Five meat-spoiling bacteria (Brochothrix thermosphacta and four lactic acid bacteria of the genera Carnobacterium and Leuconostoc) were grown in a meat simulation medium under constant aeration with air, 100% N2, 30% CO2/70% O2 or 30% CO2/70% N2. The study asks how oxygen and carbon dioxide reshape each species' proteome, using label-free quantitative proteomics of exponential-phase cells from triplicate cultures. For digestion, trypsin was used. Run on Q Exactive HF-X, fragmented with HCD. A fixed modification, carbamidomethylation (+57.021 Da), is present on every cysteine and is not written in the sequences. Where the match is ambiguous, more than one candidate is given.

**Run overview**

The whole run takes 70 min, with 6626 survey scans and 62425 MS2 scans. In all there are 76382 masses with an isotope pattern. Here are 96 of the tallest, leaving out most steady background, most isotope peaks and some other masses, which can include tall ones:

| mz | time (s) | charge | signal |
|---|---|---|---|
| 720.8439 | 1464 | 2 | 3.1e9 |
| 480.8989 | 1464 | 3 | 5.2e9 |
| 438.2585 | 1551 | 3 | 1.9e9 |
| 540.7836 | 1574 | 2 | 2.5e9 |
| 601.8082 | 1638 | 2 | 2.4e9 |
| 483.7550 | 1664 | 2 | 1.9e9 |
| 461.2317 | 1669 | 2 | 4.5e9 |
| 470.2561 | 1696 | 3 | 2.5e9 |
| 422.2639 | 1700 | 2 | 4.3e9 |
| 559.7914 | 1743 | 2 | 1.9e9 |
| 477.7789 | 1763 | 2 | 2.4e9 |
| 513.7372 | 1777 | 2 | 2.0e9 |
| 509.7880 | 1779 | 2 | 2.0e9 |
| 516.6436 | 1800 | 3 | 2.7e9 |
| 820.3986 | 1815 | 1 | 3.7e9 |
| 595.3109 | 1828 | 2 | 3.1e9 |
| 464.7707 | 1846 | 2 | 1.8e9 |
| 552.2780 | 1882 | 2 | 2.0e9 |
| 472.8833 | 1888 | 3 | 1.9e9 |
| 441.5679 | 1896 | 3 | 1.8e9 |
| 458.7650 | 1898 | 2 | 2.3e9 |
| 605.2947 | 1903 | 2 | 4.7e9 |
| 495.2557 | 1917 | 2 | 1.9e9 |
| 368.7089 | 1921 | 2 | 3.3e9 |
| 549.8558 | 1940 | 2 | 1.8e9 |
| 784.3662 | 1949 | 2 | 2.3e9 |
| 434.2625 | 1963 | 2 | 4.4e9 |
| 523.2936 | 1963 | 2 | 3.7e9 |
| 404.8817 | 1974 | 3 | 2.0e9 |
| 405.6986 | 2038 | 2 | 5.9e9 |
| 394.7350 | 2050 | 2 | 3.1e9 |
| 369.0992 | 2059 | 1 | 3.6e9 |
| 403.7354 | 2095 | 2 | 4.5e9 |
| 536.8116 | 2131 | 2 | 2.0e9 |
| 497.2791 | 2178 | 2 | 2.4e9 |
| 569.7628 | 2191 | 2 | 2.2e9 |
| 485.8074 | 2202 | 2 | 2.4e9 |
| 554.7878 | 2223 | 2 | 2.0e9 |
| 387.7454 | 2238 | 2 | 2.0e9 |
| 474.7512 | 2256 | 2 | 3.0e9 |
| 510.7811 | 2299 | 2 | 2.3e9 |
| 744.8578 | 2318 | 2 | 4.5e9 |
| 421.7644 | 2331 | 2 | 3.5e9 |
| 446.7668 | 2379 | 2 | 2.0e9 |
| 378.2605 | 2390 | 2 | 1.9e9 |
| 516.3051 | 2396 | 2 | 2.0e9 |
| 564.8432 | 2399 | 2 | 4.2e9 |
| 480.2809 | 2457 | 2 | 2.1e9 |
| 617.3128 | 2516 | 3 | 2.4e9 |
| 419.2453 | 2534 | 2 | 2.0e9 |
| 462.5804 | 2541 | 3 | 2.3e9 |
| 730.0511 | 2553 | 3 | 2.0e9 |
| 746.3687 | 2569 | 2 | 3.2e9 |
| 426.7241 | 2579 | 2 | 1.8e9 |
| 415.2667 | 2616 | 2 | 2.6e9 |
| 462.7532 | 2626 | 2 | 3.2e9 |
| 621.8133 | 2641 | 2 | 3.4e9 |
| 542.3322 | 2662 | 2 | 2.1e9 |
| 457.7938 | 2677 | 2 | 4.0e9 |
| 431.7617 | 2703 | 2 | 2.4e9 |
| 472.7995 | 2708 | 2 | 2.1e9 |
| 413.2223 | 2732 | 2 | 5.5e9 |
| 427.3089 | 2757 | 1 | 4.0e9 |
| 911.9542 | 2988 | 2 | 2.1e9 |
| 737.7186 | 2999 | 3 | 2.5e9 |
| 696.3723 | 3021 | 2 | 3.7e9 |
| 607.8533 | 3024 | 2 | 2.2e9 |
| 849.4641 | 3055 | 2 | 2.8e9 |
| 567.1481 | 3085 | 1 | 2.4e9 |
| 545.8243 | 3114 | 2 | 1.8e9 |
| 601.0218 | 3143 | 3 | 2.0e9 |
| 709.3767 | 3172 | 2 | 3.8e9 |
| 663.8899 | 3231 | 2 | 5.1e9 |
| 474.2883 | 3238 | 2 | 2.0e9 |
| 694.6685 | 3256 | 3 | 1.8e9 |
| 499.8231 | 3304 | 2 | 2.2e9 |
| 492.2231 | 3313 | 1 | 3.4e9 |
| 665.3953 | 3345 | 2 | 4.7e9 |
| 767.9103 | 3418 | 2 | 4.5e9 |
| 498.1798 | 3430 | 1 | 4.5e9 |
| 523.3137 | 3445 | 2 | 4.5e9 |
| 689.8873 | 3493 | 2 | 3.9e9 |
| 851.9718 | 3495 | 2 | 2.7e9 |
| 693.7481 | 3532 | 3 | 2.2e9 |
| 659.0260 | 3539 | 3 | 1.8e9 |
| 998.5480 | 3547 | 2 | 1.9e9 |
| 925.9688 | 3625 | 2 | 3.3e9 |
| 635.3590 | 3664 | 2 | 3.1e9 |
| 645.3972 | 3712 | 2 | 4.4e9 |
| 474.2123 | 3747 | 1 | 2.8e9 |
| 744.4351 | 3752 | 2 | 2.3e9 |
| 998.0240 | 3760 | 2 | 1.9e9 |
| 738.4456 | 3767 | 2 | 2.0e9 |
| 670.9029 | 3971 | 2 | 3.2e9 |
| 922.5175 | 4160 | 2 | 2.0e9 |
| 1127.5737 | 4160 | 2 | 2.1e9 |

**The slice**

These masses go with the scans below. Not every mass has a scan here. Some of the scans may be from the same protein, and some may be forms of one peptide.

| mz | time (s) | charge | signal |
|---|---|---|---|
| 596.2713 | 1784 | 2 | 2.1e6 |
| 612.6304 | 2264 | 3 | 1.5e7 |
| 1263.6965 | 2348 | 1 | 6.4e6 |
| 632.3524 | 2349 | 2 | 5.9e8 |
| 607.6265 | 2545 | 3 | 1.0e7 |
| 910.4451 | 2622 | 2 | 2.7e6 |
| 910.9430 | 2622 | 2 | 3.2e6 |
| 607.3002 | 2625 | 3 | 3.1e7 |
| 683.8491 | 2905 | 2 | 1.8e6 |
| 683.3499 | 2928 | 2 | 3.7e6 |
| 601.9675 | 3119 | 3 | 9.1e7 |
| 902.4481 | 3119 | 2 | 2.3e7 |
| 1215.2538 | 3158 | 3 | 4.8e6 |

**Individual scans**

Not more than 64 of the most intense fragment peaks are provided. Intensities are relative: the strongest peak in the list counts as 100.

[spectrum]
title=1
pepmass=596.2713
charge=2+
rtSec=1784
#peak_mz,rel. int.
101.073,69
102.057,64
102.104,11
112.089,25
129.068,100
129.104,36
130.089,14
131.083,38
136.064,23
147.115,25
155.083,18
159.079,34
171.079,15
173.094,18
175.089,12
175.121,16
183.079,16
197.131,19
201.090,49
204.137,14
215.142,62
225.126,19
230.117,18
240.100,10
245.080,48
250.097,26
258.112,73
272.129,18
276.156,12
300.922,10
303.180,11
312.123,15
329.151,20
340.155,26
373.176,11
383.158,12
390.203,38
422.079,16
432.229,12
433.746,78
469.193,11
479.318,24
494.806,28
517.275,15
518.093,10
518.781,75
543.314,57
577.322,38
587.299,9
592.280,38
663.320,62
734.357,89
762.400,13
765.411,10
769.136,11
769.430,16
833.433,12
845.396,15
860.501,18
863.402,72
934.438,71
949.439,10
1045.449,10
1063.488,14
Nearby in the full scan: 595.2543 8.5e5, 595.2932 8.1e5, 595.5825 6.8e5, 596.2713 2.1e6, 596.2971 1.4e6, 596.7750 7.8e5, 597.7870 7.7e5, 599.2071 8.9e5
What it could be:
  GAEAEAAW[+15.9949]NEK - 0.90
Source protein: Transketolase (tkt, A0AAW9JZU0)
Peak labels:
129.07	b2
734.36	y6
258.11	b3
863.40	y7
934.44	y8
101.07	a2
102.06	E immonium
663.32	y5
390.20	y3
592.28	y4
129.10	y1-H2O
147.12	y1
329.15	b4
230.12	a3
272.13	internal AEA
845.40	y7-H2O
1063.49	y9
130.09	y1-NH3
276.16	y2
373.18	y3-NH3
240.10	b3-H2O

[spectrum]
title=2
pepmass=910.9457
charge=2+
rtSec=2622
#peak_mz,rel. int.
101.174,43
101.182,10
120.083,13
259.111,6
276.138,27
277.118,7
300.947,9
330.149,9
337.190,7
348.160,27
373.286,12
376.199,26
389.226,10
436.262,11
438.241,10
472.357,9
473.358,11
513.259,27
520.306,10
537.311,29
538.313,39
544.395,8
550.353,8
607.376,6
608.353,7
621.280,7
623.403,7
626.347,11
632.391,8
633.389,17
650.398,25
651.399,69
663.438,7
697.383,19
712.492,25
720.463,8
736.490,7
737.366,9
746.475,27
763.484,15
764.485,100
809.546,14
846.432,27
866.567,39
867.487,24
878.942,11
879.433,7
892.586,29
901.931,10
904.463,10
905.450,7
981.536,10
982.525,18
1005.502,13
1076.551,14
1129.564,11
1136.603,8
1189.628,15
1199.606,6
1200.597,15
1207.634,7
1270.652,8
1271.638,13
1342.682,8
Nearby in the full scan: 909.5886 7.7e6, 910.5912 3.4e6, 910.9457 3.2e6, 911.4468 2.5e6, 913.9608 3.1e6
What it could be:
  EFAMAAAM[+15.9949]N[+0.9840]GIALHGGSR - 0.90
Source protein: Transketolase (tkt, A0AAW9JZU0)
Peak labels:
348.16	b3
513.26	y5
376.20	y4
867.49	y9
697.38	y7
982.53	y10
1200.60	y12
120.08	F immonium
1271.64	y13
1129.56	y11
878.94	precursor-CH4SO^2+
626.35	y6
901.93	precursor-H2O^2+
737.37	y15^2+
330.15	b3-H2O
1342.68	y14
1136.60	y12-CH4SO
621.28	b6
277.12	b2
1207.63	y13-CH4SO
259.11	b2-H2O

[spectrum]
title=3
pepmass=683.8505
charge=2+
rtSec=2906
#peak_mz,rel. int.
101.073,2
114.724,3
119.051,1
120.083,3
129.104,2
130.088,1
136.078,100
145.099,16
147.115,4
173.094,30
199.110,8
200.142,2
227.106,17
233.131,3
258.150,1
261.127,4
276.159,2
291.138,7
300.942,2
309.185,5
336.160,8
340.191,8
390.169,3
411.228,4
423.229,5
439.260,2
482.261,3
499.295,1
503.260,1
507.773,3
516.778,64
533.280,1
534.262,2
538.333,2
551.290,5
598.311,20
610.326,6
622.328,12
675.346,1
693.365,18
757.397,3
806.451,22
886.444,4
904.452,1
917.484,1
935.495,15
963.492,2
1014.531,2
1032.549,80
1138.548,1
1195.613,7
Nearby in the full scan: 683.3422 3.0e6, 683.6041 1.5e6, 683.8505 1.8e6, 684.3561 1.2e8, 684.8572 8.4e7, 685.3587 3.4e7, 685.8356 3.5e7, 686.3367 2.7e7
What it could be:
  TACPELAAQFEK with an M+2 precursor - 0.90
Source protein: Transketolase (tkt, A0AAW9JZU0)
Peak labels:
1032.55	y9
516.78	y9^2+
173.09	b2
806.45	y7
693.37	y6
227.11	internal PE
145.10	a2
935.50	y8
622.33	y5
340.19	internal PEL
199.11	internal PE-CO
610.33	internal PELAAQ
423.23	y3
551.29	y4
147.12	y1
411.23	internal PELA
507.77	y9-H2O^2+
120.08	F immonium
129.10	y1-H2O
276.16	y2
534.26	y4-NH3
1014.53	y9-H2O
101.07	Q immonium
130.09	y1-NH3
917.48	y8-H2O
258.15	y2-H2O
533.28	y4-H2O

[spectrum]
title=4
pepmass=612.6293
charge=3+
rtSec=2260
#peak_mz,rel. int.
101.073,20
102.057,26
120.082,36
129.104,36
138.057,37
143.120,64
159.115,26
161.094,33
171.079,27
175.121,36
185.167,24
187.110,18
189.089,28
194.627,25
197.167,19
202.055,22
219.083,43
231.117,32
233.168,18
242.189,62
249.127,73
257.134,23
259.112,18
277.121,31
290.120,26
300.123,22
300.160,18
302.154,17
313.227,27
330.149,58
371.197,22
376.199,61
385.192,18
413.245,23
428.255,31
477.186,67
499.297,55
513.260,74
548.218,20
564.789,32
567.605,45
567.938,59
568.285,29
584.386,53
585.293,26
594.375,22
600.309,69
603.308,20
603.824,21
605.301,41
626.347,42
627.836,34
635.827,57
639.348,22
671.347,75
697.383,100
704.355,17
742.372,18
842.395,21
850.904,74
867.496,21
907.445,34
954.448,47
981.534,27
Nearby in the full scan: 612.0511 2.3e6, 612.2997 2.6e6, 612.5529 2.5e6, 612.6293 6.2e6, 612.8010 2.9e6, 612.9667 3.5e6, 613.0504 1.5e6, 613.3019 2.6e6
Against scan 2, this peptide measures about 14.99 Da heavier. The peaks in common include that scan's b2, y4, y5, y6, y7 and y9.
What it could be:
  EFAM[+15.9949]AAAM[+15.9949]NGIALHGGSR - 0.99
Source protein: Transketolase (tkt, A0AAW9JZU0)
Peak labels:
697.38	y7
671.35	y14^2+
513.26	y5
249.13	a2
600.31	y12^2+
477.19	b4-H2O
376.20	y4
330.15	b3-H2O
635.83	y13^2+
219.08	internal AM[+15.9949]
626.35	y6
120.08	F immonium
175.12	y1
564.79	y11^2+
277.12	b2
981.53	y10
290.12	internal AM[+15.9949]A
102.06	a1
257.13	y5^2+
639.35	y14-CH4SO^2+
867.50	y9
259.11	b2-H2O

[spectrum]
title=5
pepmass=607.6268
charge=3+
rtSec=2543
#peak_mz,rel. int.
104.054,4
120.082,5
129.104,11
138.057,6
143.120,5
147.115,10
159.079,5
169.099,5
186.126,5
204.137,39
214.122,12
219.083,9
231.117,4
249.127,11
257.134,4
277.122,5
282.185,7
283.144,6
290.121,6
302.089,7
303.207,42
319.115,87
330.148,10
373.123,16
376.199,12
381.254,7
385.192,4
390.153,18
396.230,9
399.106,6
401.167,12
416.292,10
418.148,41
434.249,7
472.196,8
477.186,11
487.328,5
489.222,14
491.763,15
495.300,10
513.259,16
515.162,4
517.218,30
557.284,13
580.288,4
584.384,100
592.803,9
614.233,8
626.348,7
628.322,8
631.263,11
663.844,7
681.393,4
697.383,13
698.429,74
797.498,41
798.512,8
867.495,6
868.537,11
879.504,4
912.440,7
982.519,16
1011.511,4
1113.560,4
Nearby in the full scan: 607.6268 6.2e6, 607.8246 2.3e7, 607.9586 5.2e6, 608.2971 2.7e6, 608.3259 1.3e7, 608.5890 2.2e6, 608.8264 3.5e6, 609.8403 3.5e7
The same neutral mass as scan 2, in a different charge state. A modification may sit on another residue here, which would move the fragments between the two sites. The peaks in common include that scan's b2, y4, y5, y6, y7, y9 and y10.
What it could be:
  EFAM[+15.9949]AAAMN[+0.9840]GIALHGGSR - 0.99
Source protein: Transketolase (tkt, A0AAW9JZU0)
Peak labels:
513.26	y5
982.52	y10
491.76	y10^2+
697.38	y7
557.28	y11^2+
376.20	y4
477.19	b4-H2O
249.13	a2
330.15	b3-H2O
592.80	y12^2+
628.32	y13^2+
626.35	y6
434.25	y9^2+
663.84	y14^2+
867.50	y9
120.08	F immonium
277.12	b2
104.05	M immonium
1113.56	y11
257.13	y5^2+

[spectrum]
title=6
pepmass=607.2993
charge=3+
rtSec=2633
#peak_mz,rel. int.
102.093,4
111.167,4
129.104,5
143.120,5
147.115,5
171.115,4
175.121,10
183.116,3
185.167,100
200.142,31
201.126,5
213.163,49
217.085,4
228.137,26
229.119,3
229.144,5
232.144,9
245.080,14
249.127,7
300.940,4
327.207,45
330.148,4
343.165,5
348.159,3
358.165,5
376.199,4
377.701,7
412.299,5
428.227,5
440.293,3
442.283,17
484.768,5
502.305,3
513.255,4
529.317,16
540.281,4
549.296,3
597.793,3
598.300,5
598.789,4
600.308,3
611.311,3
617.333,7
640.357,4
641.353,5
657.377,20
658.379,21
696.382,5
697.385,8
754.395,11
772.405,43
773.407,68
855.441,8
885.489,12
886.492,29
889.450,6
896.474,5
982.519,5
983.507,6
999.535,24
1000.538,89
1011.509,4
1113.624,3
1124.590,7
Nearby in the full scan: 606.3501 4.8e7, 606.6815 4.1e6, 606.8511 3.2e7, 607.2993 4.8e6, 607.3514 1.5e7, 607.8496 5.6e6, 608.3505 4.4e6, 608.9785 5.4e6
Against scan 4, the neutral mass is about 15.99 Da lighter. The peaks in common include scan 4's y1, y4, y5, y7 and y12^2+.
What it could be:
  EFAMAAAM[+15.9949]NGIALHGGSR - 0.85
  none of these - 0.15
Source protein: Transketolase (tkt, A0AAW9JZU0)
Peak labels:
175.12	y1
697.39	y7
249.13	a2
513.26	y5
376.20	y4
330.15	b3-H2O
348.16	b3
600.31	y12^2+
Apparently also in the isolation window: VINIDQSPIGR (2+), giving b2 213.16, y2 232.14, b3 327.21, b4 440.29, y4 442.28, y5 529.32, y6 657.38, y7 772.41, y8 885.49, y9 999.54

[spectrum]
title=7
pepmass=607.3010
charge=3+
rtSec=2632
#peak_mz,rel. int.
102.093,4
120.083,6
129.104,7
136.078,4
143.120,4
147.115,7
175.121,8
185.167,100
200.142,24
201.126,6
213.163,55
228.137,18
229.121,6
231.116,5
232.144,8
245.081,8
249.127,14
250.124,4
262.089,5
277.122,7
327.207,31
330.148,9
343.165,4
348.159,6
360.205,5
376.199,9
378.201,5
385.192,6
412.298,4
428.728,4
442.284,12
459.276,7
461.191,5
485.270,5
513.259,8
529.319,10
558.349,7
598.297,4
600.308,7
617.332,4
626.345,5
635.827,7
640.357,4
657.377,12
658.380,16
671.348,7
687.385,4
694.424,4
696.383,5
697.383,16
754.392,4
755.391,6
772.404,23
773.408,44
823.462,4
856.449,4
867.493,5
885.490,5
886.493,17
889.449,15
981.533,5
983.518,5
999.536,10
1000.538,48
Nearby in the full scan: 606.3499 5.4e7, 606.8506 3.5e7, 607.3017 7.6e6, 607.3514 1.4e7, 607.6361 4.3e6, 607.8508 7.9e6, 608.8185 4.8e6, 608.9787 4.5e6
The same precursor as scan 6 and at about the same time. Recurring here: that scan's b3, y1, y4, y5, y7 and y12^2+.
What it could be:
  EFAMAAAM[+15.9949]NGIALHGGSR - 0.99
Source protein: Transketolase (tkt, A0AAW9JZU0)
Peak labels:
697.38	y7
249.13	a2
376.20	y4
330.15	b3-H2O
513.26	y5
175.12	y1
671.35	y14^2+
277.12	b2
635.83	y13^2+
600.31	y12^2+
348.16	b3
120.08	F immonium
626.35	y6
461.19	b4-H2O
981.53	y10
867.49	y9
Apparently also in the isolation window: VINIDQSPIGR (2+), giving b2 213.16, y2 232.14, b3 327.21, y4 442.28, y5 529.32, y6 657.38, y7 772.40, y8 885.49, y9 999.54

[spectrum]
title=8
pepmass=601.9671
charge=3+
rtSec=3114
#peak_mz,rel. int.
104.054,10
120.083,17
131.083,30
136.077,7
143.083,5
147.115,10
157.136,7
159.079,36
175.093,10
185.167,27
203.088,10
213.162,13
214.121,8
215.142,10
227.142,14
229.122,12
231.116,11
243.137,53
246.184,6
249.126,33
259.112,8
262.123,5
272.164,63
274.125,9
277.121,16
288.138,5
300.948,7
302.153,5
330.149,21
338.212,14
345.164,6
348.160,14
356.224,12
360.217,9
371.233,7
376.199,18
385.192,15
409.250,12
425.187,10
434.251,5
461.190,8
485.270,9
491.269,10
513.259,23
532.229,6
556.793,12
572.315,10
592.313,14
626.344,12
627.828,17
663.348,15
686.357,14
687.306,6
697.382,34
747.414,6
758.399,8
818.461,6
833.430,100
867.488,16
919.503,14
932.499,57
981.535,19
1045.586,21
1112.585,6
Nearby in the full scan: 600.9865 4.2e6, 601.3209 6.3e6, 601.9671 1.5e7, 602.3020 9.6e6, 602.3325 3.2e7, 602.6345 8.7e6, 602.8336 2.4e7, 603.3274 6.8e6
Against scan 6, this peptide measures about 16.00 Da lighter. Shared peaks include scan 6's b3, y4, y5 and y7. Shifted by that mass, divided by the ion's charge: that scan's y12^2+ to 592.31.
What it could be:
  EFAMAAAMNGIALHGGSR - 0.99
Source protein: Transketolase (tkt, A0AAW9JZU0)
Peak labels:
697.38	y7
249.13	a2
513.26	y5
330.15	b3-H2O
981.54	y10
376.20	y4
120.08	F immonium
627.83	y13^2+
867.49	y9
277.12	b2
663.35	y14^2+
592.31	y12^2+
348.16	b3
556.79	y11^2+
626.34	y6
104.05	M immonium
491.27	y10^2+
274.13	internal AMA
461.19	b4-H2O
259.11	b2-H2O
214.12	internal AAA
1112.59	y11
345.16	internal AMAA
532.23	b5-H2O
302.15	y3-NH3
434.25	y9^2+

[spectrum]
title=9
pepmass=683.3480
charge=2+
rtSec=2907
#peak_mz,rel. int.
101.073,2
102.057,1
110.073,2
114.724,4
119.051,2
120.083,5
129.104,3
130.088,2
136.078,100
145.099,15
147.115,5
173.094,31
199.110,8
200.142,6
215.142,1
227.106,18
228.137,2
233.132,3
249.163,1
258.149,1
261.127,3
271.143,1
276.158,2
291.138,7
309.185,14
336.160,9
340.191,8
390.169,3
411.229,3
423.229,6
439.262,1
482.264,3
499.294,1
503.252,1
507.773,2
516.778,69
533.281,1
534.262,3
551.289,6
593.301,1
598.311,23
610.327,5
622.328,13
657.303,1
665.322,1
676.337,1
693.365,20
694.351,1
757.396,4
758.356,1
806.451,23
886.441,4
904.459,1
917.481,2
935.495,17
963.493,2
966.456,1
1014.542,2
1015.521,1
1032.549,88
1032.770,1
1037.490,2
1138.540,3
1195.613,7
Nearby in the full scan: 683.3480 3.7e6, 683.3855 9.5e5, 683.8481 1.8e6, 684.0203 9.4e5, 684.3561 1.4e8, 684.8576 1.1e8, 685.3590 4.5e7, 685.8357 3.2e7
What it could be:
  TACPELAAQFEK with an M+1 precursor - 0.90
Source protein: Transketolase (tkt, A0AAW9JZU0)
Peak labels:
1032.55	y9
516.78	y9^2+
173.09	b2
806.45	y7
693.37	y6
227.11	internal PE
935.50	y8
145.10	a2
622.33	y5
340.19	internal PEL
199.11	internal PE-CO
551.29	y4
423.23	y3
610.33	internal PELAAQ
147.12	y1
120.08	F immonium
129.10	y1-H2O
411.23	internal PELA
482.26	internal PELAA
534.26	y4-NH3
507.77	y9-H2O^2+
130.09	y1-NH3
917.48	y8-H2O
101.07	Q immonium
276.16	y2
1014.54	y9-H2O
102.06	E immonium
533.28	y4-H2O
676.34	y6-NH3
1015.52	y9-NH3
258.15	y2-H2O
271.14	internal AAQ

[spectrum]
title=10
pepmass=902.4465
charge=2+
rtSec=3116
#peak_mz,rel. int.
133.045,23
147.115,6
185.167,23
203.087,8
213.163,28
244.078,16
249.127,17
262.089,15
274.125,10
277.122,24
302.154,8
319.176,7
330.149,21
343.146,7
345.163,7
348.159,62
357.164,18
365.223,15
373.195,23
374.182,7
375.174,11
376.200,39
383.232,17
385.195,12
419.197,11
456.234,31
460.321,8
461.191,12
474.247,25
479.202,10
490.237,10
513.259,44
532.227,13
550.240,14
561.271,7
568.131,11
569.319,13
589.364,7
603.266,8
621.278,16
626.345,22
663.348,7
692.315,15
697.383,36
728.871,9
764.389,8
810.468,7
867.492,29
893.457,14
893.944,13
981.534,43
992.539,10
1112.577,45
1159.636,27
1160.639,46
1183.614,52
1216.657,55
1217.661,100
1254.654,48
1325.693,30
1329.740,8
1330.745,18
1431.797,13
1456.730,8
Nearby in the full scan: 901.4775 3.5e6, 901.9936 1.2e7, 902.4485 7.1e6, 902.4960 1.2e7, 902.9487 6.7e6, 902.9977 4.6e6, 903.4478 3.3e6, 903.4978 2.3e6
The same neutral mass as scan 8, at another charge and at about the same time. The peaks in common include scan 8's y4, y5, y6, y7, y9, y10, y11 and y14^2+.
What it could be:
  EFAMAAAMNGIALHGGSR - 0.99
Source protein: Transketolase (tkt, A0AAW9JZU0)
Peak labels:
348.16	b3
1183.61	y12
1254.65	y13
1112.58	y11
513.26	y5
981.53	y10
376.20	y4
697.38	y7
1325.69	y14
867.49	y9
277.12	b2
626.35	y6
330.15	b3-H2O
249.13	a2
621.28	b6
692.32	b7
550.24	b5
532.23	b5-H2O
461.19	b4-H2O
274.13	internal AMA
479.20	b4
728.87	y15^2+
603.27	b6-H2O
302.15	y3-NH3
764.39	y16^2+
1456.73	y15
203.09	internal AM
663.35	y14^2+
810.47	y8
319.18	y3
345.16	internal AMAA
Apparently also in the isolation window: IVCTIGPASESVETLVK (2+), giving y1 147.12, b2 213.16, b3 373.20, y4 460.32, b4 474.25, y5 589.36, y11 1159.64, y12 1216.66, y13 1329.74

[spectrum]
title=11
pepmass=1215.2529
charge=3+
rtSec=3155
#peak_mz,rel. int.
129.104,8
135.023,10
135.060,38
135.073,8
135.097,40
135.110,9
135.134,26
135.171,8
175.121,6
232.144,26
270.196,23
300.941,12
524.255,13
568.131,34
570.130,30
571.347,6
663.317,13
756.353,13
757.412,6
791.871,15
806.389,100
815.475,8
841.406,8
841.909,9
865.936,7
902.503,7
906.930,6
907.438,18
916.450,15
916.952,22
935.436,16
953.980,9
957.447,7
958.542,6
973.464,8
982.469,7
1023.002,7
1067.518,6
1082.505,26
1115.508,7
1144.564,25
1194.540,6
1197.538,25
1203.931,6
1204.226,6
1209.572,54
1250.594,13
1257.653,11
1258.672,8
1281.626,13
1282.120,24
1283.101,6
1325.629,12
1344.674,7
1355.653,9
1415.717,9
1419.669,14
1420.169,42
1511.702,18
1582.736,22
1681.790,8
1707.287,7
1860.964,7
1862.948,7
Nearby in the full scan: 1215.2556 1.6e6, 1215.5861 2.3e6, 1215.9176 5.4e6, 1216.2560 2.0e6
What it could be:
  RLPGFWGGSADLSASNNTMVAGEKDFEPGQYEGR - 0.99
Source protein: Transketolase (tkt, A0AAW9JZU0)
Peak labels:
806.39	y7
1209.57	precursor-NH3^3+
1420.17	b27^2+ M+1
232.14	y2
1082.51	y9
1197.54	y10
1144.56	b11
1282.12	b25^2+ M+1
270.20	b2
916.95	b18^2+ M+1
1582.74	y14
1511.70	y13
907.44	b18-H2O^2+
935.44	y8
916.45	b18^2+
791.87	y14^2+
1419.67	b27^2+
756.35	y13^2+
1281.63	b25^2+
1250.59	y23^2+
524.26	y4
663.32	y11^2+
1325.63	y11
1257.65	b12
1415.72	b14
841.91	y15^2+ M+1
973.46	b19-NH3^2+
1681.79	y15
841.41	y15^2+
1344.67	b13
1023.00	b20-NH3^2+
865.94	b17^2+
957.45	y17^2+
175.12	y1
906.93	y16^2+
571.35	b5

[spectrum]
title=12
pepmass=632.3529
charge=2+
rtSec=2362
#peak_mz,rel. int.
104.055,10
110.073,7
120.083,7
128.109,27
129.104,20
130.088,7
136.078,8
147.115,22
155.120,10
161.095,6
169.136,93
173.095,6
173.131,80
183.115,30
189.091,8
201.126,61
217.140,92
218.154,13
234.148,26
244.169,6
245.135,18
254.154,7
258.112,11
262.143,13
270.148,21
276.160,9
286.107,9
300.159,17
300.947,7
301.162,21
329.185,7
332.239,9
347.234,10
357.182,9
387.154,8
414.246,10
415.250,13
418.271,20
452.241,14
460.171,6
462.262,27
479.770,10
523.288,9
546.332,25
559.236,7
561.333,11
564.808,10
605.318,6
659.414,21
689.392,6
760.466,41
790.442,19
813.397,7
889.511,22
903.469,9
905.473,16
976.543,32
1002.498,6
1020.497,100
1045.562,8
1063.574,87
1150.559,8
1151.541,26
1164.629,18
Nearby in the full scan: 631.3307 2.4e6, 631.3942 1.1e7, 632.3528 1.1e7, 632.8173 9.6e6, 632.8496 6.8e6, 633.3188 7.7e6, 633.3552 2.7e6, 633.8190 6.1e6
What it could be:
  VTSSETIQALSK - 0.99
Source protein: Transketolase (tkt, A0AAW9JZU0)
Peak labels:
1063.57	y10
173.13	a2
201.13	b2
760.47	y7
976.54	y9
183.12	b2-H2O
234.15	y2
546.33	y5
147.12	y1
889.51	y8
659.41	y6
270.15	b3-H2O
129.10	y1-H2O
418.27	y4
1164.63	y11
479.77	y9-H2O^2+
347.23	y3
357.18	b4-H2O
523.29	y10-H2O^2+
1045.56	y10-H2O
189.09	internal TS
130.09	y1-NH3
161.10	internal TS-CO
Apparently also in the isolation window: LMDDTQVSIDK (2+), giving b2 245.14, y2 262.14, y4 462.26, y5 561.33, y6 689.39, y7 790.44, y8 905.47, y9 1020.50, y10 1151.54

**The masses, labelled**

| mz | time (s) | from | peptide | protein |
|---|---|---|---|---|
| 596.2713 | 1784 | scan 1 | GAEAEAAW[+15.9949]NEK | tkt |
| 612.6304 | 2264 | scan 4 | EFAM[+15.9949]AAAM[+15.9949]NGIALHGGSR | tkt |
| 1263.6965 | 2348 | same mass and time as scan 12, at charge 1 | VTSSETIQALSK | tkt |
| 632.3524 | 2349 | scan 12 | VTSSETIQALSK | tkt |
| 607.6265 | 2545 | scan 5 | EFAM[+15.9949]AAAMN[+0.9840]GIALHGGSR | tkt |
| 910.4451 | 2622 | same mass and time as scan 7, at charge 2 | EFAMAAAM[+15.9949]NGIALHGGSR | tkt |
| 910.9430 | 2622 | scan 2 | EFAMAAAM[+15.9949]N[+0.9840]GIALHGGSR | tkt |
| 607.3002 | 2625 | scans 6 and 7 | EFAMAAAM[+15.9949]NGIALHGGSR | tkt |
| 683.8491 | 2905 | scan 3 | TACPELAAQFEK with an M+2 precursor | tkt |
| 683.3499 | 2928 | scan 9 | TACPELAAQFEK with an M+1 precursor | tkt |
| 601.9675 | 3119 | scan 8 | EFAMAAAMNGIALHGGSR | tkt |
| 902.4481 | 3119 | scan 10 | EFAMAAAMNGIALHGGSR | tkt |
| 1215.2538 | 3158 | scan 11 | RLPGFWGGSADLSASNNTMVAGEKDFEPGQYEGR | tkt |

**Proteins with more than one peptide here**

- Scans 1, 2, 3, 4, 5, 6, 7, 8, 9, 10, 11 and 12: 5 peptides of Transketolase (tkt, A0AAW9JZU0). These scans cover residues 303-313, 319-330, 357-402 and 410-427 of its 663 residues.